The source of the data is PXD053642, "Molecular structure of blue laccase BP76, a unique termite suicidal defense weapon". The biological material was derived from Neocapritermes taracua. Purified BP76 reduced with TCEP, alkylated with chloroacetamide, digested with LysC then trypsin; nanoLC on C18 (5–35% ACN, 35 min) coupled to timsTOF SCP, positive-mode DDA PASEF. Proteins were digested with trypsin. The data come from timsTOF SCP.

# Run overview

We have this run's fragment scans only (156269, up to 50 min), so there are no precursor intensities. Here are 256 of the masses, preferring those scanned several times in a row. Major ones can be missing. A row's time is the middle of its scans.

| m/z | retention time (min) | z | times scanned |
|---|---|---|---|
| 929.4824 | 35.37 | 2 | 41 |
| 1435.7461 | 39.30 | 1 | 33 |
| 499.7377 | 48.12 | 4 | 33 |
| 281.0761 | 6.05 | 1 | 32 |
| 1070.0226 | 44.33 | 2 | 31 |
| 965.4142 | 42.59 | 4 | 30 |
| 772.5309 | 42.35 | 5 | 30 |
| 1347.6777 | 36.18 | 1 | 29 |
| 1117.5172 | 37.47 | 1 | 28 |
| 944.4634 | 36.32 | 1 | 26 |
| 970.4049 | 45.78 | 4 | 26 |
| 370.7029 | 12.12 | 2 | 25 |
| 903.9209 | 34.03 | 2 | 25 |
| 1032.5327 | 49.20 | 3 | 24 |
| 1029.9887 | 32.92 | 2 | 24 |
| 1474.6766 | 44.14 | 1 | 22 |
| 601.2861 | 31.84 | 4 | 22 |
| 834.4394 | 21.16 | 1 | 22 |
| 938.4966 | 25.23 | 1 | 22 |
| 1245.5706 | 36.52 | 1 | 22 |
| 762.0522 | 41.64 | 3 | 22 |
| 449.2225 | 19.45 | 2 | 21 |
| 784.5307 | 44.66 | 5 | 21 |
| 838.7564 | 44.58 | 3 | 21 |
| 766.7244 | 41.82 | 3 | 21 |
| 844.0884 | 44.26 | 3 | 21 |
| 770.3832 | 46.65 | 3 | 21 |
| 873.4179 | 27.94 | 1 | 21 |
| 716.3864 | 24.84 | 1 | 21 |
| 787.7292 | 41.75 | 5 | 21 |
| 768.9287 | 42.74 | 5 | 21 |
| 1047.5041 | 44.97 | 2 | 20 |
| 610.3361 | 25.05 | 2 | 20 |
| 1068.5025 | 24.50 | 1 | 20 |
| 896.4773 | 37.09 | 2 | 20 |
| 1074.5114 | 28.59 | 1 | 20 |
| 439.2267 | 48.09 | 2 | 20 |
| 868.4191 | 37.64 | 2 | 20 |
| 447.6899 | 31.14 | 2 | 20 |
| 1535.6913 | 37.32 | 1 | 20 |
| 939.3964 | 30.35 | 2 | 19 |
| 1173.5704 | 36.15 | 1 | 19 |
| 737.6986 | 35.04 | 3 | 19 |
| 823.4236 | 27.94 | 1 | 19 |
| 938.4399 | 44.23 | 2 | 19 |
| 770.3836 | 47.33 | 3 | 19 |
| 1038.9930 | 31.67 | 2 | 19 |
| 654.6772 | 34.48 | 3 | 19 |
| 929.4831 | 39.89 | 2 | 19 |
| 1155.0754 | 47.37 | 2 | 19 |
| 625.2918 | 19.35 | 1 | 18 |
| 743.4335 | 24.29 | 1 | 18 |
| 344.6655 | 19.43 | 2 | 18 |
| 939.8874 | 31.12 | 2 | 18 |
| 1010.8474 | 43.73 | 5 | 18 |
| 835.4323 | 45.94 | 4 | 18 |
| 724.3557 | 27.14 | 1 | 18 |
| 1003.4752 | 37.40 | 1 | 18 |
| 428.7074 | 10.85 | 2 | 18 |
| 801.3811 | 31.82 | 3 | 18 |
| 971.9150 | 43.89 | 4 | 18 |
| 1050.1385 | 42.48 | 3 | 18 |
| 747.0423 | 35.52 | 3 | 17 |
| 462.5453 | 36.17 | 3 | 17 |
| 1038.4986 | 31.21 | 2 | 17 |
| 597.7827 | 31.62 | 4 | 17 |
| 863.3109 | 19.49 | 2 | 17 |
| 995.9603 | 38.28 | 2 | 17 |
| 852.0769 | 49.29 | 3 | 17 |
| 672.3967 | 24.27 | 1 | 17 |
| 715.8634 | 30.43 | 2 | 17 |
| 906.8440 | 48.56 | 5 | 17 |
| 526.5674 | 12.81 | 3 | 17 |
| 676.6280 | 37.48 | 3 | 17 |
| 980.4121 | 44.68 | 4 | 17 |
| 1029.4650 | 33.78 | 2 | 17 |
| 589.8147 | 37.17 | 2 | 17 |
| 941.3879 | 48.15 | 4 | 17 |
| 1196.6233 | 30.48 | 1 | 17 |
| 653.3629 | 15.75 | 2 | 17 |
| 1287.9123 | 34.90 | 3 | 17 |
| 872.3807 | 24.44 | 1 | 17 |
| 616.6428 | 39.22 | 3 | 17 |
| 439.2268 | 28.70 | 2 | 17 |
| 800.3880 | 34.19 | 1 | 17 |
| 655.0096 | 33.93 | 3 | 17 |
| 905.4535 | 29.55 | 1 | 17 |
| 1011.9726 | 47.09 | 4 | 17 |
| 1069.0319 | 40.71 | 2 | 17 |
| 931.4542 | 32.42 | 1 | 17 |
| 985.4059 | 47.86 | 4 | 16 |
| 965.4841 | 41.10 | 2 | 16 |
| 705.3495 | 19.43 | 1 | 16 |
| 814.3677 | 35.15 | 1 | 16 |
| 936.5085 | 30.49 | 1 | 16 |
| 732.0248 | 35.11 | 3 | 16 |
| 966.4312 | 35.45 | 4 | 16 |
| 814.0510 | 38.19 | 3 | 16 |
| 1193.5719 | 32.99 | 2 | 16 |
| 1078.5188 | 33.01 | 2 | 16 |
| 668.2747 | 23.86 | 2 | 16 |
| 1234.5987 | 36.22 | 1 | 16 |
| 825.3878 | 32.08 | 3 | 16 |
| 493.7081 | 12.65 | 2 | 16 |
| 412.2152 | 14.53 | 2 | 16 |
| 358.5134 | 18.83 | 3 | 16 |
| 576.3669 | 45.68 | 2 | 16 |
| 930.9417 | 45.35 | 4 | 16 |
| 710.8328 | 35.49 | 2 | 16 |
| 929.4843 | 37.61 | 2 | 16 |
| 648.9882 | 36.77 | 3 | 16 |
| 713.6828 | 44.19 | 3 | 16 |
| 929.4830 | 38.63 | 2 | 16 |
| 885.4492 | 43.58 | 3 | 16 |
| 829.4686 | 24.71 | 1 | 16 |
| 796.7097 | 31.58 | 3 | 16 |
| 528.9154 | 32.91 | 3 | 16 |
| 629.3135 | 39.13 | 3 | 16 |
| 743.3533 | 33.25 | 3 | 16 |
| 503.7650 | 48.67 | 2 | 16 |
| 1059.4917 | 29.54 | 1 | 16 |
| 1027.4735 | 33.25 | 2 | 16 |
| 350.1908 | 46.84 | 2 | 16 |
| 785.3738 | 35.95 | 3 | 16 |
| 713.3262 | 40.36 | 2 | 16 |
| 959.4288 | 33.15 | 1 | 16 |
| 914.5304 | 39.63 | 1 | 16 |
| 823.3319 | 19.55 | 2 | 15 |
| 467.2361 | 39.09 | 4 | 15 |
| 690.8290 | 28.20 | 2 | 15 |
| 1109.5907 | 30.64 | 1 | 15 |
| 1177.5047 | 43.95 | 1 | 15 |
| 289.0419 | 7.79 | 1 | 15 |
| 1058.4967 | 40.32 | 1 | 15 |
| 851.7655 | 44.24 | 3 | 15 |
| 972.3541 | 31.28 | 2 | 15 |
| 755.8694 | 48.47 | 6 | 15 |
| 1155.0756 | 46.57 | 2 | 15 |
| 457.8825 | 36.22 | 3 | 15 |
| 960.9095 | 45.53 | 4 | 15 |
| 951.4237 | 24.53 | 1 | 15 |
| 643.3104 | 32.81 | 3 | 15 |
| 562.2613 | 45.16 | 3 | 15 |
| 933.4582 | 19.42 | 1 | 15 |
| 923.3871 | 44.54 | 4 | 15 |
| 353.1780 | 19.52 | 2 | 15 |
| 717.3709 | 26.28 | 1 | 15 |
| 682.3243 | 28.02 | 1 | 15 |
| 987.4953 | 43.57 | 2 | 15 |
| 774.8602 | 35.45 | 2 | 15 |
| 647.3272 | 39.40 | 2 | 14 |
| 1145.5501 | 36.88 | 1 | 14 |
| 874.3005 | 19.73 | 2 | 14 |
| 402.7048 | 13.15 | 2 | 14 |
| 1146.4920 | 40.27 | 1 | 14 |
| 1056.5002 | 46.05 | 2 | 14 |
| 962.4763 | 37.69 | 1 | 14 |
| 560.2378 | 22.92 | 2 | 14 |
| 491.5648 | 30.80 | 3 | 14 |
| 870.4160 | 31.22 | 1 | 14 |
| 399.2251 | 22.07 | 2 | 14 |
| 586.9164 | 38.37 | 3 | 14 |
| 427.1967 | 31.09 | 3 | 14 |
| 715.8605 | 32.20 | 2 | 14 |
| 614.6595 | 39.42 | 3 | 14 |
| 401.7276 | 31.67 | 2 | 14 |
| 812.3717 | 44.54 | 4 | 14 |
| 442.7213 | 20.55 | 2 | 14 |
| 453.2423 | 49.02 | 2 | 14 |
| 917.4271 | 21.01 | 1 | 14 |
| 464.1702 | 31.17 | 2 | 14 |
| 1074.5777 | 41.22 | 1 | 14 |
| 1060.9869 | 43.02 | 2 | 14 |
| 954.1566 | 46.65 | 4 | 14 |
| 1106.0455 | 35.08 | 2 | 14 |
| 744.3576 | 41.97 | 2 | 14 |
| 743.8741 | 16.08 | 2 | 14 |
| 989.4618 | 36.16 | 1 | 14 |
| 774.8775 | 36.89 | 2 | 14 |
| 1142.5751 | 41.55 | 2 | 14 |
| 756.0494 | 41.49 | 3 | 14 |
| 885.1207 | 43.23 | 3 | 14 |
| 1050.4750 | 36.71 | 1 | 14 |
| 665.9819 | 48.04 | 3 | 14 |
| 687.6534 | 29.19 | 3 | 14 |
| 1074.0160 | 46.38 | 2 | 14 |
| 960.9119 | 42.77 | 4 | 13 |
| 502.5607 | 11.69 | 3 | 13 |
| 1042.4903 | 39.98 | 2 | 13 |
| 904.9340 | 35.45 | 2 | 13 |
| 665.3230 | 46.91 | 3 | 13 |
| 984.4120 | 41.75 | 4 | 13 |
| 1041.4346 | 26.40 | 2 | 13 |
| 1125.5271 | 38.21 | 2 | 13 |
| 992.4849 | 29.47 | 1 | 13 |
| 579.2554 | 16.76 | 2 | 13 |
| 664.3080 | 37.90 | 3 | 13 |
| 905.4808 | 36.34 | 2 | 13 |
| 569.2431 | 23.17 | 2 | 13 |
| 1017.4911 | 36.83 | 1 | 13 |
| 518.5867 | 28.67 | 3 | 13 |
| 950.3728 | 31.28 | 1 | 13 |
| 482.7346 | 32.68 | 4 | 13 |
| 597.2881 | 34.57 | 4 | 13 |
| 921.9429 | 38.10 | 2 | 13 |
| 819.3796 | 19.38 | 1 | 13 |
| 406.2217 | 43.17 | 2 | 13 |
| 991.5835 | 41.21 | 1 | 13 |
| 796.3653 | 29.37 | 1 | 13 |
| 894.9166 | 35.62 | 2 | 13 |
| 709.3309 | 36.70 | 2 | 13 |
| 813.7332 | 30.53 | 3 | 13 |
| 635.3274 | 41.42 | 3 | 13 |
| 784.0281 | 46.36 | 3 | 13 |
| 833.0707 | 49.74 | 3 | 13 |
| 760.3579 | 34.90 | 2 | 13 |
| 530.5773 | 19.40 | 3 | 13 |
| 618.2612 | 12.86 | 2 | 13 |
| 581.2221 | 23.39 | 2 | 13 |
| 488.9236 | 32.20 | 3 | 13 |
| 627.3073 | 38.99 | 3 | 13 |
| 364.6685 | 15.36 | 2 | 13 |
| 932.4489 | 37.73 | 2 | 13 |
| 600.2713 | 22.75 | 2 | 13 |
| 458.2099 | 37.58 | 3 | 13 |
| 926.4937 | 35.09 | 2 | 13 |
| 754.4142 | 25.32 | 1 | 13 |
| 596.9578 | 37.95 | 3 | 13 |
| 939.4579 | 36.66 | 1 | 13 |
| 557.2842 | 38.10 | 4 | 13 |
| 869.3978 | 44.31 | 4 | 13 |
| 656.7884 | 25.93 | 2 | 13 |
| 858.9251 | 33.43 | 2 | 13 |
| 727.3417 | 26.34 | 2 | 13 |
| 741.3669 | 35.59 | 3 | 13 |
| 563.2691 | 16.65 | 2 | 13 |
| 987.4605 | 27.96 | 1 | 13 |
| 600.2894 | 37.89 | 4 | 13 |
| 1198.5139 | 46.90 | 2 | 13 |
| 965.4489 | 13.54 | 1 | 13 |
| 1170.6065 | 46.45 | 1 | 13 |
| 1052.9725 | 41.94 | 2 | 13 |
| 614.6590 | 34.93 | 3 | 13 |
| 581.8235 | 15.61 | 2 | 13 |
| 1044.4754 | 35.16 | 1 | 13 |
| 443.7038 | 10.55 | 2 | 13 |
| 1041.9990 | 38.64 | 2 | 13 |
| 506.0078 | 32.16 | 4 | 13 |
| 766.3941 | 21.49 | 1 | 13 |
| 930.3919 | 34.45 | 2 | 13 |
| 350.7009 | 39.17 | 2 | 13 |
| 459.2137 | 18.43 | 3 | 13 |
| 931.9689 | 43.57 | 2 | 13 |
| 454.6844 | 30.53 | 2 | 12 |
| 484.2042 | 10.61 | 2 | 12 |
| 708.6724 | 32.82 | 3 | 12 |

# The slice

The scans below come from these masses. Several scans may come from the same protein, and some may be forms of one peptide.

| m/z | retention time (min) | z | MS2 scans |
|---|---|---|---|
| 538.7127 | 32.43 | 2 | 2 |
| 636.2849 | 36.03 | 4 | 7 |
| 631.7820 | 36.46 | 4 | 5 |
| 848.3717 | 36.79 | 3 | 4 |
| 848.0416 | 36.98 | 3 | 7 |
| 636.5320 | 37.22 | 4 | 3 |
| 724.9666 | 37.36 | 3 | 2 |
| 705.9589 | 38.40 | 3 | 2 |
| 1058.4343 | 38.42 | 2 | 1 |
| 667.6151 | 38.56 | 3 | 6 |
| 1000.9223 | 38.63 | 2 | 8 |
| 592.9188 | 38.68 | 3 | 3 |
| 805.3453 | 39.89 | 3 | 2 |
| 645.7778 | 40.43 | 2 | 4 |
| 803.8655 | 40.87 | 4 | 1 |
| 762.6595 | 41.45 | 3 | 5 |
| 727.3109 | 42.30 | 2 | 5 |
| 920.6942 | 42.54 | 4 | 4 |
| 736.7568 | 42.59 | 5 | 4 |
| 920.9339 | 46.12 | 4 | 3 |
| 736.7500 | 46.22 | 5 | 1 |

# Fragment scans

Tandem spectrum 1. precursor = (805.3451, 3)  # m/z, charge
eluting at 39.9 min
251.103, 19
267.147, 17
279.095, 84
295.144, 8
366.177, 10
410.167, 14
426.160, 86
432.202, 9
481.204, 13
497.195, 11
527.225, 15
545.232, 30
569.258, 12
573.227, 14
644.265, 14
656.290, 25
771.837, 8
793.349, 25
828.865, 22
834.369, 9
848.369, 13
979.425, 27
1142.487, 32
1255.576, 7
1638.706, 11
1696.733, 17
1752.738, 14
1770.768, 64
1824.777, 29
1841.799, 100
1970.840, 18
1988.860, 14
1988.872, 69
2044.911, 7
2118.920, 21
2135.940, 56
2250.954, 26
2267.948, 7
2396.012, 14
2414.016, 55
Peptide call: YDFFANNEGTLYWHSHDGLQ 0.99
Source protein: Laccase BP76 (A0A0S3AND7, Neocapritermes taracua)
Labelled peaks:
- a2, 251.103
- b2, 279.095
- int FFA, 366.177
- int DFF, 410.167
- b3, 426.160
- y4, 432.202
- y8-H2O++, 481.204
- a4, 545.232
- y5, 569.258
- b4, 573.227
- b5, 644.265
- y6, 656.290
- y13++, 771.837
- y7, 793.349
- y14++, 828.865
- y8, 979.425
- y9, 1142.487
- y10, 1255.576
- y14-H2O, 1638.706
- y15-H2O, 1752.738
- y15, 1770.768
- y16-NH3, 1824.777
- y16, 1841.799
- y17-H2O, 1970.840
- y17, 1988.872
- y18-NH3, 2118.920
- y18, 2135.940
- y19, 2250.954
- b19, 2267.948
- precursor, 2414.016

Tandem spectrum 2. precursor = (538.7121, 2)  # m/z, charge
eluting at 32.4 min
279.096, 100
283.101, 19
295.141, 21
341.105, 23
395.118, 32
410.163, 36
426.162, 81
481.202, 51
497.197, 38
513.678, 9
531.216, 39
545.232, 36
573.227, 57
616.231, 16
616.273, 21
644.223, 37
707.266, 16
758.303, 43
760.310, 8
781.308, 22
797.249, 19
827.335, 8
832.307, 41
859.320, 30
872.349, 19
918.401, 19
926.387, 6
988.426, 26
Relative to scan 1, the neutral mass is about 1337.60 Da lighter. The peaks in common include scan 1's b2, b3 and b4.
Peptide call: YDFFANNEG 0.95
Source protein: Laccase BP76 (A0A0S3AND7, Neocapritermes taracua)
Labelled peaks:
- b2, 279.096
- int DFF, 410.163
- b3, 426.162
- int DFFA, 481.202
- a4, 545.232
- b4, 573.227
- b6, 758.303
- y7-NH3, 781.308
- b7, 872.349

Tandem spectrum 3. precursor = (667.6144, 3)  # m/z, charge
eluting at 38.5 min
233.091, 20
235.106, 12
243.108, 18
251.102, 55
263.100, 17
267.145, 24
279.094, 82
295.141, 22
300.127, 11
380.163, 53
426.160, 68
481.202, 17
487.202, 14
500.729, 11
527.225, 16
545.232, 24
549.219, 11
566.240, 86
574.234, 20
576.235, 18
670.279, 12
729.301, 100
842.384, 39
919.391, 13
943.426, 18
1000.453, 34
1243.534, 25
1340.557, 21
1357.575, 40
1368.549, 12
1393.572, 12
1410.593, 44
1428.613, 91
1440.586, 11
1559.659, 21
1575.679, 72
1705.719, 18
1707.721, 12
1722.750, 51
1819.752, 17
Relative to scan 1, this peptide measures about 413.19 Da lighter. Recurring here: that scan's b2 and b3. Moved by the same mass: that scan's y7 to 380.163 (y3 here), y8 to 566.240 (y4 here), y9 to 729.301 (y5 here), y10 to 842.384 (y6 here), y15 to 1357.575 (y11 here).
Peptide call: YDFFANNEGTLYWHSH 0.99
Source protein: Laccase BP76 (A0A0S3AND7, Neocapritermes taracua)
Labelled peaks:
- int DF-CO, 235.106
- y2, 243.108
- a2, 251.102
- int DF, 263.100
- int FF-CO, 267.145
- b2, 279.094
- int FF, 295.141
- int ANN, 300.127
- y3, 380.163
- b3, 426.160
- int DFFA, 481.202
- int YWH, 487.202
- y8++, 500.729
- y4, 566.240
- int YWHS, 574.234
- y5, 729.301
- y6, 842.384
- y15++, 919.391
- y7, 943.426
- y8, 1000.453
- y10, 1243.534
- y11-NH3, 1340.557
- y11, 1357.575
- y12-H2O, 1410.593
- y12, 1428.613
- y13, 1575.679
- y14-NH3, 1705.719
- y14, 1722.750
- y15-H2O, 1819.752

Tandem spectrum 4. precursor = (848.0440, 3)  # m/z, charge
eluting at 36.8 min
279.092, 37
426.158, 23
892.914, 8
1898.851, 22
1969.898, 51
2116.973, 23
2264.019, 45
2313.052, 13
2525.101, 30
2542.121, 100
Relative to scan 1, the neutral mass is about 128.10 Da heavier. Shared peaks include scan 1's b2 and b3. Shifted by that mass, divided by the ion's charge: that scan's y14++ to 892.914 (y15++ here), y15 to 1898.851 (y16 here), y16 to 1969.898 (y17 here), y17 to 2116.973 (y18 here), y18 to 2264.019 (y19 here).
Peptide call: YDFFANNEGTLYWHSHDGLQK 0.90
Source protein: Laccase BP76 (A0A0S3AND7, Neocapritermes taracua)
Labelled peaks:
- b2, 279.092
- b3, 426.158
- y15++, 892.914
- y16, 1898.851
- y17, 1969.898
- y18, 2116.973
- y19, 2264.019
- precursor, 2542.121

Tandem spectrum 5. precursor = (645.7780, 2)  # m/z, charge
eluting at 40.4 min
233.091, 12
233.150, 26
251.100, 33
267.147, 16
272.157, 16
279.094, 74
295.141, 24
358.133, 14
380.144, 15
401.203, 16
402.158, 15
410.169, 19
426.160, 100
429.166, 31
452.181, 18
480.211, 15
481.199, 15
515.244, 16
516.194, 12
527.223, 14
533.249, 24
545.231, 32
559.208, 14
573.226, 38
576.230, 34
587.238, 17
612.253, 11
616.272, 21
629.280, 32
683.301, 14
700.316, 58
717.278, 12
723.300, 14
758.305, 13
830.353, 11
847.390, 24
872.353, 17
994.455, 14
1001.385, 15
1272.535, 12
Compared with scan 2, this peptide measures about 214.13 Da heavier. Shared peaks include that scan's b2, b3, b4, b6 and b7.
Peptide call: YDFFANNEGTL 0.99
Source protein: Laccase BP76 (A0A0S3AND7, Neocapritermes taracua)
Labelled peaks:
- y2, 233.150
- a2, 251.100
- int FF-CO, 267.147
- y3-H2O, 272.157
- b2, 279.094
- int FF, 295.141
- int NNE, 358.133
- y4-H2O, 401.203
- int NEGT, 402.158
- b3, 426.160
- int ANNE, 429.166
- int DFFA, 481.199
- y5-H2O, 515.244
- y5, 533.249
- a4, 545.231
- b4, 573.226
- y6-H2O, 629.280
- y7-H2O, 700.316
- b6, 758.305
- y8-H2O, 847.390
- b7, 872.353
- y9-H2O, 994.455
- b8, 1001.385

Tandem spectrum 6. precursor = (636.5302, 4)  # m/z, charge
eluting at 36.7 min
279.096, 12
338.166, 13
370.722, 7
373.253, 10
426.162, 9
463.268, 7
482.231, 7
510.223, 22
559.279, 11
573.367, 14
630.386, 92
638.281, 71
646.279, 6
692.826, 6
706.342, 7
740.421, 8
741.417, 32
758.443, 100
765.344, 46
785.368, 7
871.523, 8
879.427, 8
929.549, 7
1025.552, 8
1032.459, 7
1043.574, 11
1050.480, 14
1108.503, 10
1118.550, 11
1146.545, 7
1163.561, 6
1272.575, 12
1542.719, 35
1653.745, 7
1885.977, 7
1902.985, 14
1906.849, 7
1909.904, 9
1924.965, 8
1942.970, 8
Compared with scan 1, this peptide measures about 129.08 Da heavier. The peaks in common include that scan's b2 and b3. Shifted by that mass: scan 1's y6 to 785.368 (y7 here), y8 to 1108.503 (y9 here).
Peptide call: YDFFANNEGTLYWHSHDGLQ(deam)K 0.80
Source protein: Laccase BP76 (A0A0S3AND7, Neocapritermes taracua), if the peptide is right
Labelled peaks:
- b2, 279.096
- b3, 426.162
- y11++, 692.826
- y7, 785.368
- y18-H2O++, 1050.480
- y9, 1108.503
- y13, 1542.719
- y14-H2O, 1653.745

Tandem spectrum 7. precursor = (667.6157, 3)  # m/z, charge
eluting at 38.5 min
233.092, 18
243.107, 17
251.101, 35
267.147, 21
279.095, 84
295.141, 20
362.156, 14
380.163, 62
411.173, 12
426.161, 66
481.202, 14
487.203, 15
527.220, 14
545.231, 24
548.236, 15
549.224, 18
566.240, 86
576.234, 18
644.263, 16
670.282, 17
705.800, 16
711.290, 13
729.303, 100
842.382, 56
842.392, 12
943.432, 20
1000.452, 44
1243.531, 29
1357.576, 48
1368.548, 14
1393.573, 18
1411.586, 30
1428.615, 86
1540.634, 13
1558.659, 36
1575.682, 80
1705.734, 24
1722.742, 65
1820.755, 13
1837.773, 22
The same precursor as scan 3 and at about the same time. Shared peaks include scan 3's y6, y7, y8, y10, y11, y12, y13 and y14.
Peptide call: YDFFANNEGTLYWHSH 0.99
Source protein: Laccase BP76 (A0A0S3AND7, Neocapritermes taracua)
Labelled peaks:
- y2, 243.107
- a2, 251.101
- int FF-CO, 267.147
- b2, 279.095
- int FF, 295.141
- y3-H2O, 362.156
- y3, 380.163
- int WHS, 411.173
- b3, 426.161
- int DFFA, 481.202
- int YWH, 487.203
- y4-H2O, 548.236
- y4, 566.240
- b5, 644.263
- y11-H2O++, 670.282
- y12-H2O++, 705.800
- y5-H2O, 711.290
- y5, 729.303
- y6, 842.392
- y7, 943.432
- y8, 1000.452
- y10, 1243.531
- y11, 1357.576
- y12-NH3, 1411.586
- y12, 1428.615
- y13-NH3, 1558.659
- y13, 1575.682
- y14-NH3, 1705.734
- y14, 1722.742
- y15-NH3, 1820.755
- y15, 1837.773

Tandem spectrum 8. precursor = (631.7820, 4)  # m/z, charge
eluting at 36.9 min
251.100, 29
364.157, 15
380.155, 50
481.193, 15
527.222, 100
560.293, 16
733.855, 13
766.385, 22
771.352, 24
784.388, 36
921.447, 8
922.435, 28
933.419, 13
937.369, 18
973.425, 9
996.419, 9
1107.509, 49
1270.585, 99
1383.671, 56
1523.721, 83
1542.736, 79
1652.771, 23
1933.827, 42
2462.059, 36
Peptide call: YDFFANNEGT(-h2o)LYWHSHDGLQK 0.35
Source protein: Laccase BP76 (A0A0S3AND7, Neocapritermes taracua), if the peptide is right
Labelled peaks:
- a2, 251.100
- y5, 560.293
- y12++, 733.855
- y7-H2O, 766.385
- y7, 784.388
- y8, 921.447
- y10, 1270.585
- y11, 1383.671
- y13, 1523.721
- y14, 1652.771

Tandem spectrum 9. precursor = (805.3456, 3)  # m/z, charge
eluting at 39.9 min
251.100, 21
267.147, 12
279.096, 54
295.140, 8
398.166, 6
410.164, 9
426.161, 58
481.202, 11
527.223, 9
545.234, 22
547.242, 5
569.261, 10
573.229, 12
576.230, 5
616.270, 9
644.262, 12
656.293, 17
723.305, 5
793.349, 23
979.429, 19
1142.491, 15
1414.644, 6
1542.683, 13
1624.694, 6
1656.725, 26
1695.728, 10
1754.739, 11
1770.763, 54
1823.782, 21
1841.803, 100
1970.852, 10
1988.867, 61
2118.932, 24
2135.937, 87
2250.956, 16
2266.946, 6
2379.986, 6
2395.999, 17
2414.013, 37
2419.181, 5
Same precursor as scan 1 and at about the same time. Shared peaks include scan 1's y7, y8, y9, y15, y16, y17, y18 and y19.
Peptide call: YDFFANNEGTLYWHSHDGLQ 0.99
Source protein: Laccase BP76 (A0A0S3AND7, Neocapritermes taracua)
Labelled peaks:
- a2, 251.100
- int FF-CO, 267.147
- b2, 279.096
- int FF, 295.140
- a3, 398.166
- int DFF, 410.164
- b3, 426.161
- int DFFA, 481.202
- a4, 545.234
- y5, 569.261
- b4, 573.229
- a5, 616.270
- b5, 644.262
- y6, 656.293
- y7, 793.349
- y8, 979.429
- y9, 1142.491
- y13, 1542.683
- y14, 1656.725
- y15, 1770.763
- y16-H2O, 1823.782
- y16, 1841.803
- y17-H2O, 1970.852
- y17, 1988.867
- y18, 2135.937
- y19, 2250.956
- precursor, 2414.013

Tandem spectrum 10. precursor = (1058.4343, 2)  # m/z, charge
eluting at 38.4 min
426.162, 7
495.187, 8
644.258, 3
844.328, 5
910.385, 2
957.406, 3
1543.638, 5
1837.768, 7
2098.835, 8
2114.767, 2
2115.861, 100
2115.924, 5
Against scan 7, the neutral mass is about 115.03 Da heavier. The peaks in common include scan 7's b3 and b5. Moved by the same mass: scan 7's y3 to 495.187 (y4 here), y5 to 844.328 (y6 here), y6 to 957.406 (y7 here), y12 to 1543.638 (y13 here), y14 to 1837.768 (y15 here).
Peptide call: YDFFANNEGTLYWHSHD 0.90
Source protein: Laccase BP76 (A0A0S3AND7, Neocapritermes taracua)
Labelled peaks:
- b3, 426.162
- y4, 495.187
- b5, 644.258
- y6, 844.328
- y15-H2O++, 910.385
- y7, 957.406
- y13, 1543.638
- y15, 1837.768
- precursor, 2115.861

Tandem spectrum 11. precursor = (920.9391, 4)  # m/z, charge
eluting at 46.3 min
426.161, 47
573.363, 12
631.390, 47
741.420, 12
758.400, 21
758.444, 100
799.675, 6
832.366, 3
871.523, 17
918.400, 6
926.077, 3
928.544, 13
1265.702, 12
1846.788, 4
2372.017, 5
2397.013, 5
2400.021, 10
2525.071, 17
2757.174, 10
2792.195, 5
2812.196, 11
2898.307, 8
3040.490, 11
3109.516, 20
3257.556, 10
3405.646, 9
Peptide call: YDFFANNEGTLYWHSHDGLQ(deam)KLDGIQGSIVVR 0.20; alternatively YDFFAN(deam)NEGTLYWHSHDGLQKLDGIQGSIVVR 0.15; alternatively YDFFANN(deam)EGTLYWHSHDGLQKLDGIQGSIVVR 0.15
The doubt is over which residue is modified.
Source protein: Laccase BP76 (A0A0S3AND7, Neocapritermes taracua), if the peptide is right
Labelled peaks (top candidate):
- b3, 426.161
- y5, 573.363
- y7-NH3, 741.420
- y7, 758.444
- b20+++, 799.675
- y8, 871.523
- b23+++, 918.400
- y9, 928.544
- b20, 2397.013
- b21, 2525.071
- b24-H2O, 2792.195

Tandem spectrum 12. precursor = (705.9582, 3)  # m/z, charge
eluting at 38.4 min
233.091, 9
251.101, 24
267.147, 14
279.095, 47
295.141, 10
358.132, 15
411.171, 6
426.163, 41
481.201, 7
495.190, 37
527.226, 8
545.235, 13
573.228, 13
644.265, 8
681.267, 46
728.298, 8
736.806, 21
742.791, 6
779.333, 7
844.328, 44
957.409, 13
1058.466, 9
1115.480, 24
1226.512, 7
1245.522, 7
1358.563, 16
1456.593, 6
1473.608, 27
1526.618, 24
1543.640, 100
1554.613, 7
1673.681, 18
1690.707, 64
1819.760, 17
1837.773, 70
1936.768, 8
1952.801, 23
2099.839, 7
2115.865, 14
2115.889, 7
The same neutral mass as scan 10, in a different charge state and at about the same time. Recurring here: scan 10's b3, b5, y4, y6, y7, y13 and y15.
Peptide call: YDFFANNEGTLYWHSHD 0.99
Source protein: Laccase BP76 (A0A0S3AND7, Neocapritermes taracua)
Labelled peaks:
- a2, 251.101
- int FF-CO, 267.147
- b2, 279.095
- int FF, 295.141
- y3, 358.132
- int WHS, 411.171
- b3, 426.163
- int DFFA, 481.201
- y4, 495.190
- a4, 545.235
- b4, 573.228
- b5, 644.265
- y5, 681.267
- y12-NH3++, 728.298
- y12++, 736.806
- y6, 844.328
- y7, 957.409
- y8, 1058.466
- y9, 1115.480
- y10-H2O, 1226.512
- y11, 1358.563
- y13-NH3, 1526.618
- y13, 1543.640
- y14-NH3, 1673.681
- y14, 1690.707
- y15-H2O, 1819.760
- y15, 1837.773
- y16, 1952.801
- precursor, 2115.865

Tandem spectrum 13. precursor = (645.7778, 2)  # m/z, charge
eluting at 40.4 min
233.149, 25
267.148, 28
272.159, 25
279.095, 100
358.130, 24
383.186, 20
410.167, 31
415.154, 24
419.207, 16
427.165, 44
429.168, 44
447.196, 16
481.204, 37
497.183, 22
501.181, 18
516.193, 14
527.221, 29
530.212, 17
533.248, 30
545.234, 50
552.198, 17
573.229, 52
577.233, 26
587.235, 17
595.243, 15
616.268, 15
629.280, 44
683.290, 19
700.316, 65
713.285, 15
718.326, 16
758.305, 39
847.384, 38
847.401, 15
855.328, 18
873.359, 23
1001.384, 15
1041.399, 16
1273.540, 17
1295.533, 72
The same precursor as scan 5 and at about the same time. Shared peaks include that scan's b2, b4, b6, b8, y2 and y5.
Peptide call: YDFFANNEGTL 0.99
Source protein: Laccase BP76 (A0A0S3AND7, Neocapritermes taracua)
Labelled peaks:
- y2, 233.149
- y3-H2O, 272.159
- b2, 279.095
- int NNE, 358.130
- int DFF, 410.167
- int NNEG, 415.154
- y4, 419.207
- int ANNE, 429.168
- int DFFA, 481.204
- y5, 533.248
- a4, 545.234
- b4, 573.229
- y6-H2O, 629.280
- y7-H2O, 700.316
- y7, 718.326
- b6, 758.305
- y8-H2O, 847.384
- b7-NH3, 855.328
- b8, 1001.384
- b9-NH3, 1041.399

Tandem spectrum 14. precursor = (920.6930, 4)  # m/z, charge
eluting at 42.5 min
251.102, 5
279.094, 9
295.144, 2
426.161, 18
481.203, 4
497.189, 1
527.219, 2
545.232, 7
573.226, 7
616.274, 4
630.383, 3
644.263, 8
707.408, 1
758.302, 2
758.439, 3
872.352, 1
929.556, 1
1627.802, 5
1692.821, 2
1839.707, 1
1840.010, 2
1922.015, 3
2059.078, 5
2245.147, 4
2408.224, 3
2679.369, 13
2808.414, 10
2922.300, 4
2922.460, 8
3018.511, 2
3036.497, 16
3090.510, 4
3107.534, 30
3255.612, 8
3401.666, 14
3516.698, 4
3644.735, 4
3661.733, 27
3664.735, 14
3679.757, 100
Relative to scan 4, the neutral mass is about 1137.63 Da heavier. The peaks in common include that scan's b2 and b3. Shifted by that mass: that scan's y16 to 3036.497 (y27 here), y17 to 3107.534 (y28 here), y19 to 3401.666 (y30 here).
Peptide call: YDFFANNEGTLYWHSHDGLQKLDGIQGSIVVR 0.90
Source protein: Laccase BP76 (A0A0S3AND7, Neocapritermes taracua)
Labelled peaks:
- a2, 251.102
- b2, 279.094
- b3, 426.161
- int DFFA, 481.203
- a4, 545.232
- b4, 573.226
- a5, 616.274
- y6, 630.383
- b5, 644.263
- b6, 758.302
- y7, 758.439
- b7, 872.352
- y29++, 1627.802
- y30-NH3++, 1692.821
- y18, 1922.015
- y19, 2059.078
- y20, 2245.147
- y21, 2408.224
- y24, 2679.369
- y25, 2808.414
- b25, 2922.300
- y26, 2922.460
- y27-H2O, 3018.511
- y27, 3036.497
- y28-NH3, 3090.510
- y28, 3107.534
- y30, 3401.666
- y31, 3516.698
- precursor, 3679.757

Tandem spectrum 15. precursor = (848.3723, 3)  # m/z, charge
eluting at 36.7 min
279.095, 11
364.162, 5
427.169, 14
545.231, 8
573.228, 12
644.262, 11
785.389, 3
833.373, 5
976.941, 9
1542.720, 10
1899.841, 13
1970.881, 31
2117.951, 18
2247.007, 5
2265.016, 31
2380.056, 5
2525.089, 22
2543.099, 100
Compared with scan 4, the neutral mass is about 0.98 Da heavier. Recurring here: that scan's b2. Shifted by that mass: that scan's y16 to 1899.841, y17 to 1970.881, y18 to 2117.951, y19 to 2265.016.
Peptide call: YDFFANNEGTLYWHSHDGLQ(deam)K 0.60; alternatively YDFFANN(deam)EGTLYWHSHDGLQK 0.05; alternatively YDFFAN(deam)NEGTLYWHSHDGLQK 0.05
The doubt is over which residue is modified.
Source protein: Laccase BP76 (A0A0S3AND7, Neocapritermes taracua), if the peptide is right
Labelled peaks (top candidate):
- b2, 279.095
- a4, 545.231
- b4, 573.228
- b5, 644.262
- y17-H2O++, 976.941
- y13, 1542.720
- y16, 1899.841
- y17, 1970.881
- y18, 2117.951
- y19-H2O, 2247.007
- y19, 2265.016
- y20, 2380.056
- precursor, 2543.099

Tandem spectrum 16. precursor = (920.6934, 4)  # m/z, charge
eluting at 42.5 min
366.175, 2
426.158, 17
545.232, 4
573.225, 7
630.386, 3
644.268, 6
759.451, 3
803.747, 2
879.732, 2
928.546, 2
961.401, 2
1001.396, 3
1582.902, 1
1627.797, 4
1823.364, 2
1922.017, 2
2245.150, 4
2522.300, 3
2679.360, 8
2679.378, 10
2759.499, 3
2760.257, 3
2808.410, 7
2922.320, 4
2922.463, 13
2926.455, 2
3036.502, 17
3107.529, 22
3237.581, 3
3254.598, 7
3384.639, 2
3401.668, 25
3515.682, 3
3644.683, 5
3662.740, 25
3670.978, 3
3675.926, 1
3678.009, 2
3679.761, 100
The same precursor as scan 14 and at about the same time. Shared peaks include scan 14's y20, y24, y25, y26, y27, y28, y29++ and y30.
Peptide call: YDFFANNEGTLYWHSHDGLQKLDGIQGSIVVR 0.90
Source protein: Laccase BP76 (A0A0S3AND7, Neocapritermes taracua)
Labelled peaks:
- int FFA, 366.175
- b3, 426.158
- a4, 545.232
- b4, 573.225
- y6, 630.386
- b5, 644.268
- b22+++, 879.732
- y9, 928.546
- b8, 1001.396
- y15, 1582.902
- y29++, 1627.797
- y18, 1922.017
- y20, 2245.150
- y24, 2679.378
- y25, 2808.410
- b25, 2922.320
- y26, 2922.463
- y27, 3036.502
- y28, 3107.529
- y29-NH3, 3237.581
- y29, 3254.598
- y30-NH3, 3384.639
- y30, 3401.668
- precursor, 3679.761

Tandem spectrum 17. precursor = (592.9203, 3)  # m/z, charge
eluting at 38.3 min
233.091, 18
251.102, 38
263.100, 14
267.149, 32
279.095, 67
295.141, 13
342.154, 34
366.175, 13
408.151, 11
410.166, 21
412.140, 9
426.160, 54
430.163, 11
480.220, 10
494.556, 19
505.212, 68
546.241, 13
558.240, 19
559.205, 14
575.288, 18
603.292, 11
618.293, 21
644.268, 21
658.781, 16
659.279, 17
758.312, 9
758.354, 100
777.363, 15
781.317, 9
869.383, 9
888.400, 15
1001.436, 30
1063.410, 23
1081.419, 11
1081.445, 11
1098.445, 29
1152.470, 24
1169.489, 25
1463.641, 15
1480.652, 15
Against scan 3, the neutral mass is about 224.08 Da lighter. The peaks in common include that scan's b2 and b3. Moved by the same mass: that scan's y4 to 342.154 (y2 here), y5 to 505.212 (y3 here), y6 to 618.293 (y4 here).
Peptide call: YDFFANNEGTLYWH 0.99
Source protein: Laccase BP76 (A0A0S3AND7, Neocapritermes taracua)
Labelled peaks:
- a2, 251.102
- int DF, 263.100
- int FF-CO, 267.149
- b2, 279.095
- int FF, 295.141
- y2, 342.154
- int FFA, 366.175
- b3-H2O, 408.151
- int DFF, 410.166
- b3, 426.160
- int FFAN, 480.220
- y3, 505.212
- y9-H2O++, 558.240
- y4, 618.293
- b5, 644.268
- b6, 758.312
- y6-H2O, 758.354
- y8-H2O, 1001.436
- y12-H2O, 1480.652

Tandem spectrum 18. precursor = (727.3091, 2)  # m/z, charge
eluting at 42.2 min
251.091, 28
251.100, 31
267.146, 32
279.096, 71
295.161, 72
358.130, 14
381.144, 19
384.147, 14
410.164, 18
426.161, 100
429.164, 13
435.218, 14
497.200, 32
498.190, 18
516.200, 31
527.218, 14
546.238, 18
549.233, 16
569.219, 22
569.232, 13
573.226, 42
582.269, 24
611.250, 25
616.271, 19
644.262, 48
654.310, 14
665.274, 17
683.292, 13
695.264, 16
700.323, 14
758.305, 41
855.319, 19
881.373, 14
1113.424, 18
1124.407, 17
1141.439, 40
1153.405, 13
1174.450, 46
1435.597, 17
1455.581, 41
Against scan 5, the neutral mass is about 163.06 Da heavier. Shared peaks include scan 5's b2, b3, b4 and b6.
Peptide call: YDFFANNEGTLY 0.99
Source protein: Laccase BP76 (A0A0S3AND7, Neocapritermes taracua)
Labelled peaks:
- a2, 251.100
- b2, 279.096
- y2, 295.161
- int NNE, 358.130
- int DFF, 410.164
- b3, 426.161
- int ANNE, 429.164
- y4-H2O, 435.218
- b4, 573.226
- y5, 582.269
- a5, 616.271
- b5, 644.262
- b6, 758.305
- b7-NH3, 855.319
- b10-H2O, 1141.439

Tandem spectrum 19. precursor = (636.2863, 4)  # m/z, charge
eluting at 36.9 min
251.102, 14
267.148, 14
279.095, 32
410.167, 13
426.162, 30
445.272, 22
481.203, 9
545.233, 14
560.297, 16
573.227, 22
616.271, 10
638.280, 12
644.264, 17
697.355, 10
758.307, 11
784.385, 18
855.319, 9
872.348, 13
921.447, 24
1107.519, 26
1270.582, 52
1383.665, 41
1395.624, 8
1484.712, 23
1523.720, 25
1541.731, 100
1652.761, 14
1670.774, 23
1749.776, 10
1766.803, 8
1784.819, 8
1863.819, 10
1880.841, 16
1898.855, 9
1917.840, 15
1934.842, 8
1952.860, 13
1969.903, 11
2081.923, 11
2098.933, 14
Same neutral mass as scan 4, in a different charge state and at about the same time. Shared peaks include scan 4's b2, b3, y16 and y17.
Peptide call: YDFFANNEGTLYWHSHDGLQK 0.99
Source protein: Laccase BP76 (A0A0S3AND7, Neocapritermes taracua)
Labelled peaks:
- a2, 251.102
- b2, 279.095
- int DFF, 410.167
- b3, 426.162
- y4, 445.272
- int DFFA, 481.203
- a4, 545.233
- y5, 560.297
- b4, 573.227
- a5, 616.271
- b5, 644.264
- y6, 697.355
- b6, 758.307
- y7, 784.385
- b7-NH3, 855.319
- b7, 872.348
- y8, 921.447
- y9, 1107.519
- y10, 1270.582
- y11, 1383.665
- y12, 1484.712
- y13-H2O, 1523.720
- y13, 1541.731
- y14-H2O, 1652.761
- y14, 1670.774
- y15-H2O, 1766.803
- y15, 1784.819
- y16-H2O, 1880.841
- y16, 1898.855
- y17-NH3, 1952.860
- y17, 1969.903
- y18-H2O, 2098.933

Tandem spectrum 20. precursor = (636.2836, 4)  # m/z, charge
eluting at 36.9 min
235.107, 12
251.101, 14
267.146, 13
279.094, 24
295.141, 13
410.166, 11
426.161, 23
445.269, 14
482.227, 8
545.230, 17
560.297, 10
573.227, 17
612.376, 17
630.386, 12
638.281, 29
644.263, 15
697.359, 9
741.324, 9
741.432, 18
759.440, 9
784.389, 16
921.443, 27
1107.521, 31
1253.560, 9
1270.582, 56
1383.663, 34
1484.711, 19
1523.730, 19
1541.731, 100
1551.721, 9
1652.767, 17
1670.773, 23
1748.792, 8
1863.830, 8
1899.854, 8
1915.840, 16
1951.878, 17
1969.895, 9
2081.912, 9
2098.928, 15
Same neutral mass as scan 4, at another charge and at about the same time. Shared peaks include that scan's b2, b3 and y17.
Peptide call: YDFFANNEGTLYWHSHDGLQK 0.99
Source protein: Laccase BP76 (A0A0S3AND7, Neocapritermes taracua)
Labelled peaks:
- a2, 251.101
- int FF-CO, 267.146
- b2, 279.094
- int FF, 295.141
- int DFF, 410.166
- b3, 426.161
- y4, 445.269
- a4, 545.230
- y5, 560.297
- b4, 573.227
- b5, 644.263
- y6, 697.359
- y7, 784.389
- y8, 921.443
- y9, 1107.521
- y10-NH3, 1253.560
- y10, 1270.582
- y11, 1383.663
- y12, 1484.711
- y13-H2O, 1523.730
- y13, 1541.731
- y14-H2O, 1652.767
- y14, 1670.773
- y17-H2O, 1951.878
- y17, 1969.895

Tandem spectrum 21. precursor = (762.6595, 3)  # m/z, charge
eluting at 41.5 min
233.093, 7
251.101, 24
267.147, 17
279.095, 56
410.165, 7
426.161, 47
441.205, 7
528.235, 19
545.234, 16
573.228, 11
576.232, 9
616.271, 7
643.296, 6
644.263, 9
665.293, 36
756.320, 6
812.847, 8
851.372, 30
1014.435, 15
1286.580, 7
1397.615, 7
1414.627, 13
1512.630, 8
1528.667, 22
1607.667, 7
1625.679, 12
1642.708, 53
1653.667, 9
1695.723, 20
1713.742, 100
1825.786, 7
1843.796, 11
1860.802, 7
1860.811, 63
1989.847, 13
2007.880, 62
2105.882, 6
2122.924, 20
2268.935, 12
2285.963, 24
Compared with scan 1, this peptide measures about 128.06 Da lighter. Shared peaks include that scan's b2, b3, b4 and b5. Moved by the same mass: scan 1's y5 to 441.205 (y4 here), y6 to 528.235 (y5 here), y7 to 665.293 (y6 here), y8 to 851.372 (y7 here), y9 to 1014.435 (y8 here).
Peptide call: YDFFANNEGTLYWHSHDGL 0.99
Source protein: Laccase BP76 (A0A0S3AND7, Neocapritermes taracua)
Labelled peaks:
- a2, 251.101
- b2, 279.095
- int DFF, 410.165
- b3, 426.161
- y4, 441.205
- y5, 528.235
- a4, 545.234
- b4, 573.228
- a5, 616.271
- y11++, 643.296
- b5, 644.263
- y6, 665.293
- y13-NH3++, 756.320
- y14-H2O++, 812.847
- y7, 851.372
- y8, 1014.435
- y12, 1414.627
- y13, 1528.667
- y14-NH3, 1625.679
- y14, 1642.708
- y15-H2O, 1695.723
- y15, 1713.742
- y16-NH3, 1843.796
- y16, 1860.811
- y17, 2007.880
- y18-NH3, 2105.882
- precursor, 2285.963

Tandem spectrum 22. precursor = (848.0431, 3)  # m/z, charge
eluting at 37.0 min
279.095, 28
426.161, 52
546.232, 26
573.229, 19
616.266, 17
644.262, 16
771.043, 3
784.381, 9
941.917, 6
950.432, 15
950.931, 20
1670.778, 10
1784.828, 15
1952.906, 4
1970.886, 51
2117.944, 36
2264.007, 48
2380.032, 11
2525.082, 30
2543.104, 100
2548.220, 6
The same neutral mass as scan 20, in a different charge state and at about the same time. Recurring here: that scan's b2, b3, b4, b5, y7 and y14.
Peptide call: YDFFANNEGTLYWHSHDGLQK 0.90
Source protein: Laccase BP76 (A0A0S3AND7, Neocapritermes taracua)
Labelled peaks:
- b2, 279.095
- b3, 426.161
- b4, 573.229
- a5, 616.266
- b5, 644.262
- y7, 784.381
- y14, 1670.778
- y15, 1784.828
- y19, 2264.007

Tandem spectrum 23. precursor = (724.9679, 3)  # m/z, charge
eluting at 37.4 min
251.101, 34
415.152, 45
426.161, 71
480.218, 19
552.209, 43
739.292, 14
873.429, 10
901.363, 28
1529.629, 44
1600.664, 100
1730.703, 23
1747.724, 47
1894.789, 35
Against scan 10, this peptide measures about 57.03 Da heavier. Shared peaks include that scan's b3. Moved by the same mass: scan 10's y4 to 552.209 (y5 here), y13 to 1600.664 (y14 here), y15 to 1894.789 (y16 here).
Peptide call: YDFFANNEGTLYWHSHDG 0.90
Source protein: Laccase BP76 (A0A0S3AND7, Neocapritermes taracua)
Labelled peaks:
- a2, 251.101
- y4, 415.152
- b3, 426.161
- int FFAN, 480.218
- y5, 552.209
- y13, 1529.629
- y14, 1600.664
- y15-NH3, 1730.703
- y15, 1747.724
- y16, 1894.789

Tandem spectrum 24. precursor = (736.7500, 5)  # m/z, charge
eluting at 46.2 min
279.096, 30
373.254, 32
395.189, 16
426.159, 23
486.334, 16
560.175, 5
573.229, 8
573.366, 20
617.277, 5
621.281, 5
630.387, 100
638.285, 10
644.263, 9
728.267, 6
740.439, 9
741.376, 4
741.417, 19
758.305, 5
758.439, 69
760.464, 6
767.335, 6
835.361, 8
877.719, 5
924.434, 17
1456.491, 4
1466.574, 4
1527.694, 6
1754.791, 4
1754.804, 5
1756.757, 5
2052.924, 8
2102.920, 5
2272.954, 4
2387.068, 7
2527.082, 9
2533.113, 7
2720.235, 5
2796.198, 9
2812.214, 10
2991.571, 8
Same neutral mass as scan 14, at another charge, but 4 min later. Shared peaks include scan 14's b2, b3, b4, b5, b6, y6 and y7.
Peptide call: YDFFANNEGTLYWHSHDGLQKLDGIQGSIVVR 0.90
Source protein: Laccase BP76 (A0A0S3AND7, Neocapritermes taracua)
Labelled peaks:
- b2, 279.096
- y3, 373.254
- b3, 426.159
- y4, 486.334
- b4, 573.229
- y5, 573.366
- y6, 630.387
- b5, 644.263
- y7-H2O, 740.439
- y7-NH3, 741.417
- b6, 758.305
- y7, 758.439

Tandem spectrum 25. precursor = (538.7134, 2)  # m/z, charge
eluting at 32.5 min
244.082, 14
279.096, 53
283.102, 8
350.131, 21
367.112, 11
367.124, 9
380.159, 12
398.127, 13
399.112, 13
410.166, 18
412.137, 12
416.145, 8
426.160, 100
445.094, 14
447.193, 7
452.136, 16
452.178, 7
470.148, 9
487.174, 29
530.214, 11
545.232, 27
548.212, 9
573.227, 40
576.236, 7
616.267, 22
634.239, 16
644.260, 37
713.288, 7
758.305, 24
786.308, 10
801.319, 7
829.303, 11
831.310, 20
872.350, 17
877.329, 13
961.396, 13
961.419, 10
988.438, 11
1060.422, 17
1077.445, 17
The same precursor as scan 2 and at about the same time. Recurring here: that scan's b2, b3, b4, b6 and b7.
Peptide call: YDFFANNEG 0.95
Source protein: Laccase BP76 (A0A0S3AND7, Neocapritermes taracua)
Labelled peaks:
- b2, 279.096
- int DFF, 410.166
- b3, 426.160
- int FANN, 447.193
- y5-NH3, 487.174
- a4, 545.232
- b4, 573.227
- a5, 616.267
- y6-NH3, 634.239
- b5, 644.260
- b6, 758.305
- b7, 872.350

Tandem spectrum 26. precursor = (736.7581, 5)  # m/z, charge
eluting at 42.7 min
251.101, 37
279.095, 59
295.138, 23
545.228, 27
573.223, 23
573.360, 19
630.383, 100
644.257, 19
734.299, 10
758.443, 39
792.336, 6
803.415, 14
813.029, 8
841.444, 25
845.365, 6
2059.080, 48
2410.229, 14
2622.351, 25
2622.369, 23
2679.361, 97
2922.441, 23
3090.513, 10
The same neutral mass as scan 16, in a different charge state and at about the same time. The peaks in common include that scan's b4, b5, y6, y24 and y26.
Peptide call: YDFFANNEGTLYWHSHDGLQKLDGIQGSIVVR 0.90
Source protein: Laccase BP76 (A0A0S3AND7, Neocapritermes taracua)
Labelled peaks:
- a2, 251.101
- b2, 279.095
- int FF, 295.138
- b4, 573.223
- y5, 573.360
- y6, 630.383
- b5, 644.257
- y7, 758.443
- y21+++, 803.415
- y19, 2059.080
- y23, 2622.369
- y24, 2679.361
- y26, 2922.441
- y28-NH3, 3090.513

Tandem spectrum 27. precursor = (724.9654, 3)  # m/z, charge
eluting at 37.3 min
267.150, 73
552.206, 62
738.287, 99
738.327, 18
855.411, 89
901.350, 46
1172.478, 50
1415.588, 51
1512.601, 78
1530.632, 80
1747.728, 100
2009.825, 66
Against scan 12, the neutral mass is about 57.02 Da heavier. Shifted by that mass: that scan's y4 to 552.206 (y5 here), y5 to 738.287 (y6 here), y6 to 901.350 (y7 here), y11 to 1415.588 (y12 here), y14 to 1747.728 (y15 here).
Peptide call: YDFFANNEGTLYWHSHDG 0.90
Source protein: Laccase BP76 (A0A0S3AND7, Neocapritermes taracua)
Labelled peaks:
- y5, 552.206
- y6, 738.287
- y7, 901.350
- y12, 1415.588
- y13-NH3, 1512.601
- y15, 1747.728
- y17, 2009.825

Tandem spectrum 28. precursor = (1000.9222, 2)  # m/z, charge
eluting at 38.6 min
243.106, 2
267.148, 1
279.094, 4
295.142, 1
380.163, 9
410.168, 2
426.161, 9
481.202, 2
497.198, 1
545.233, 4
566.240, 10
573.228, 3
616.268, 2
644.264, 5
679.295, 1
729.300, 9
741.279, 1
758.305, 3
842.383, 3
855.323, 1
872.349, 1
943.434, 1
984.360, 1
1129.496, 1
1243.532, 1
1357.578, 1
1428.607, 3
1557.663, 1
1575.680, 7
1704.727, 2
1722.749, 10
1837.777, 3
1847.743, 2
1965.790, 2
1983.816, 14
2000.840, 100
The same neutral mass as scan 7, at another charge and at about the same time. Recurring here: that scan's y6, y7, y10, y11, y12, y13, y14 and y15.
Peptide call: YDFFANNEGTLYWHSH 0.99
Source protein: Laccase BP76 (A0A0S3AND7, Neocapritermes taracua)
Labelled peaks:
- y2, 243.106
- int FF-CO, 267.148
- b2, 279.094
- int FF, 295.142
- y3, 380.163
- int DFF, 410.168
- b3, 426.161
- int DFFA, 481.202
- a4, 545.233
- y4, 566.240
- b4, 573.228
- a5, 616.268
- b5, 644.264
- y11++, 679.295
- y5, 729.300
- b6-NH3, 741.279
- b6, 758.305
- y6, 842.383
- b7-NH3, 855.323
- b7, 872.349
- y7, 943.434
- b8-NH3, 984.360
- y9, 1129.496
- y10, 1243.532
- y11, 1357.578
- y12, 1428.607
- y13-H2O, 1557.663
- y13, 1575.680
- y14-H2O, 1704.727
- y14, 1722.749
- y15, 1837.777
- precursor, 2000.840

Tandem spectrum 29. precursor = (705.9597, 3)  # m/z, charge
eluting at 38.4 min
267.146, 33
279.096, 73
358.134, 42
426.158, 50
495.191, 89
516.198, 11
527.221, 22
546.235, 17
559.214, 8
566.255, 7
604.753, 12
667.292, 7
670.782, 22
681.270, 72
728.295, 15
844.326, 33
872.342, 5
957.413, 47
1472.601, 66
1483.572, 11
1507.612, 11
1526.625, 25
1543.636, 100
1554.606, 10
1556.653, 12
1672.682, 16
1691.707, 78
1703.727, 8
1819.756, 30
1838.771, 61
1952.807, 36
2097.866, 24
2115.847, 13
The same neutral mass as scan 10, in a different charge state and at about the same time. The peaks in common include scan 10's b3, y4, y6, y7 and y13.
Peptide call: YDFFANNEGTLYWHSHD 0.99
Source protein: Laccase BP76 (A0A0S3AND7, Neocapritermes taracua)
Labelled peaks:
- b2, 279.096
- y3, 358.134
- b3, 426.158
- y4, 495.191
- y11-H2O++, 670.782
- y5, 681.270
- y12-NH3++, 728.295
- y6, 844.326
- b7, 872.342
- y7, 957.413
- y12, 1472.601
- y13-NH3, 1526.625
- y13, 1543.636
- y14-H2O, 1672.682
- y15-H2O, 1819.756
- y16, 1952.807

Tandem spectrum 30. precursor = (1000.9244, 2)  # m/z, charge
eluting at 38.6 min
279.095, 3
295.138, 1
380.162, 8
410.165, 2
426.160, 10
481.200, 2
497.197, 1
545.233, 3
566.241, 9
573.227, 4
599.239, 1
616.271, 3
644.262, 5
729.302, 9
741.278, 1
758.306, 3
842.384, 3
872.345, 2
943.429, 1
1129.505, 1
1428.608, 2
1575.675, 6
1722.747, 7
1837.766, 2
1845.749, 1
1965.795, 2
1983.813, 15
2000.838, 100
Same precursor as scan 28 and at about the same time. Shared peaks include that scan's y4, y5, y6, y7, y12, y13, y14 and y15.
Peptide call: YDFFANNEGTLYWHSH 0.99
Source protein: Laccase BP76 (A0A0S3AND7, Neocapritermes taracua)
Labelled peaks:
- b2, 279.095
- y3, 380.162
- int DFF, 410.165
- b3, 426.160
- int DFFA, 481.200
- a4, 545.233
- y4, 566.241
- b4, 573.227
- a5, 616.271
- b5, 644.262
- y5, 729.302
- b6-NH3, 741.278
- b6, 758.306
- y6, 842.384
- b7, 872.345
- y7, 943.429
- y12, 1428.608
- y13, 1575.675
- y14, 1722.747
- y15, 1837.766
- b15, 1845.749
- precursor, 2000.838

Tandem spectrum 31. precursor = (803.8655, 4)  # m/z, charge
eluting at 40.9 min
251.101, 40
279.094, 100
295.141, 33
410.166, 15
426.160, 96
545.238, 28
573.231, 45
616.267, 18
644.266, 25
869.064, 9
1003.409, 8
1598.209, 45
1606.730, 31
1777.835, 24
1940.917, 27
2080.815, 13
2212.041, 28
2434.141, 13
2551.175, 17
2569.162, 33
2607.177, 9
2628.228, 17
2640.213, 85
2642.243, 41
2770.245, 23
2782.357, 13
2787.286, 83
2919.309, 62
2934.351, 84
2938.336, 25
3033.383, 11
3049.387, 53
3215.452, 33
Compared with scan 24, the neutral mass is about 467.28 Da lighter. Recurring here: that scan's b2, b3, b4 and b5.
Peptide call: YDFFANNEGTLYWHSHDGLQKLDGIQGS 0.90
Source protein: Laccase BP76 (A0A0S3AND7, Neocapritermes taracua)
Labelled peaks:
- a2, 251.101
- b2, 279.094
- int FF, 295.141
- int DFF, 410.166
- b3, 426.160
- a4, 545.238
- b4, 573.231
- a5, 616.267
- b5, 644.266
- precursor++, 1606.730
- y16, 1777.835
- y17, 1940.917
- b17-NH3, 2080.815
- y20, 2212.041
- y23-H2O, 2551.175
- y23, 2569.162
- y24, 2640.213
- y25-NH3, 2770.245
- y25, 2787.286
- y26, 2934.351
- b26-NH3, 3033.383
- y27, 3049.387

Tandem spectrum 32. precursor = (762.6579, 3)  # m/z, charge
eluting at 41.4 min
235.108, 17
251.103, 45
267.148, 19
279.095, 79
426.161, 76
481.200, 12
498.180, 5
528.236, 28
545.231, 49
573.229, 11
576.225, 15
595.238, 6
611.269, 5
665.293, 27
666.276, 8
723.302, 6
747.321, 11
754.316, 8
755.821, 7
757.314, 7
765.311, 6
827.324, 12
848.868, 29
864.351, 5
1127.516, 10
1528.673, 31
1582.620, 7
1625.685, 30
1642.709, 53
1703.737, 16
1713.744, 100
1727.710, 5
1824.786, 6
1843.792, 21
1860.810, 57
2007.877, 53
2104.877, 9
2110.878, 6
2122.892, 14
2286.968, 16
The same precursor as scan 21 and at about the same time. Shared peaks include scan 21's b4, y5, y6, y13, y14, y15, y16 and y17.
Peptide call: YDFFANNEGTLYWHSHDGL 0.99
Source protein: Laccase BP76 (A0A0S3AND7, Neocapritermes taracua)
Labelled peaks:
- a2, 251.103
- b2, 279.095
- b3, 426.161
- int DFFA, 481.200
- y5, 528.236
- a4, 545.231
- b4, 573.229
- y6, 665.293
- y15-NH3++, 848.868
- y9, 1127.516
- y13, 1528.673
- y14-NH3, 1625.685
- y14, 1642.709
- y15, 1713.744
- y16-NH3, 1843.792
- y16, 1860.810
- y17, 2007.877
- y18-H2O, 2104.877
- y18, 2122.892

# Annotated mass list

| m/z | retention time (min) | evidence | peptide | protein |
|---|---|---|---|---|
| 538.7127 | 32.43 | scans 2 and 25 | YDFFANNEG | Laccase BP76 (A0A0S3AND7) |
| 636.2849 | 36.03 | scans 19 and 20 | YDFFANNEGTLYWHSHDGLQK | Laccase BP76 (A0A0S3AND7) |
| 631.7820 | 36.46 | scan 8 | YDFFANNEGT(-h2o)LYWHSHDGLQK (only a guess) | Laccase BP76 (A0A0S3AND7), if the peptide is right |
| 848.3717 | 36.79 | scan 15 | YDFFANNEGTLYWHSHDGLQ(deam)K (uncertain) | Laccase BP76 (A0A0S3AND7), if the peptide is right |
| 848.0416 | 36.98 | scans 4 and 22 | YDFFANNEGTLYWHSHDGLQK | Laccase BP76 (A0A0S3AND7) |
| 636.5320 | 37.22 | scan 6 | YDFFANNEGTLYWHSHDGLQ(deam)K (uncertain) | Laccase BP76 (A0A0S3AND7), if the peptide is right |
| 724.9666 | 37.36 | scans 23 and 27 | YDFFANNEGTLYWHSHDG | Laccase BP76 (A0A0S3AND7) |
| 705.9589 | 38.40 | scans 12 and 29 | YDFFANNEGTLYWHSHD | Laccase BP76 (A0A0S3AND7) |
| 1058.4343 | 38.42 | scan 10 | YDFFANNEGTLYWHSHD | Laccase BP76 (A0A0S3AND7) |
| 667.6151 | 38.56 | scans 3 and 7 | YDFFANNEGTLYWHSH | Laccase BP76 (A0A0S3AND7) |
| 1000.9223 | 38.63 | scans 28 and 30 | YDFFANNEGTLYWHSH | Laccase BP76 (A0A0S3AND7) |
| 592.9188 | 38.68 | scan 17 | YDFFANNEGTLYWH | Laccase BP76 (A0A0S3AND7) |
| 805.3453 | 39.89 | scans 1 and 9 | YDFFANNEGTLYWHSHDGLQ | Laccase BP76 (A0A0S3AND7) |
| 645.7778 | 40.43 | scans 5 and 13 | YDFFANNEGTL | Laccase BP76 (A0A0S3AND7) |
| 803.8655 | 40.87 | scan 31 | YDFFANNEGTLYWHSHDGLQKLDGIQGS | Laccase BP76 (A0A0S3AND7) |
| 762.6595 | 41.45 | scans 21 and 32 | YDFFANNEGTLYWHSHDGL | Laccase BP76 (A0A0S3AND7) |
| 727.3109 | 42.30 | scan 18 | YDFFANNEGTLY | Laccase BP76 (A0A0S3AND7) |
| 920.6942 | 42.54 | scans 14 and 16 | YDFFANNEGTLYWHSHDGLQKLDGIQGSIVVR | Laccase BP76 (A0A0S3AND7) |
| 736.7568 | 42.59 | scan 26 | YDFFANNEGTLYWHSHDGLQKLDGIQGSIVVR | Laccase BP76 (A0A0S3AND7) |
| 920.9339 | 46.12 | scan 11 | YDFFANNEGTLYWHSHDGLQ(deam)KLDGIQGSIVVR (only a guess) | Laccase BP76 (A0A0S3AND7), if the peptide is right |
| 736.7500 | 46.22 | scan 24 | YDFFANNEGTLYWHSHDGLQKLDGIQGSIVVR | Laccase BP76 (A0A0S3AND7) |

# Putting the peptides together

- Scans 1, 2, 3, 4, 5, 7, 9, 10, 12, 13, 14, 16, 17, 18, 19, 20, 21, 22, 23, 24, 25, 26, 27, 28, 29, 30, 31 and 32: 12 peptides of Laccase BP76 (A0A0S3AND7, Neocapritermes taracua). These scans cover residues 169-200 of its 657 residues. Scans 6, 8, 11 and 15 may belong here too.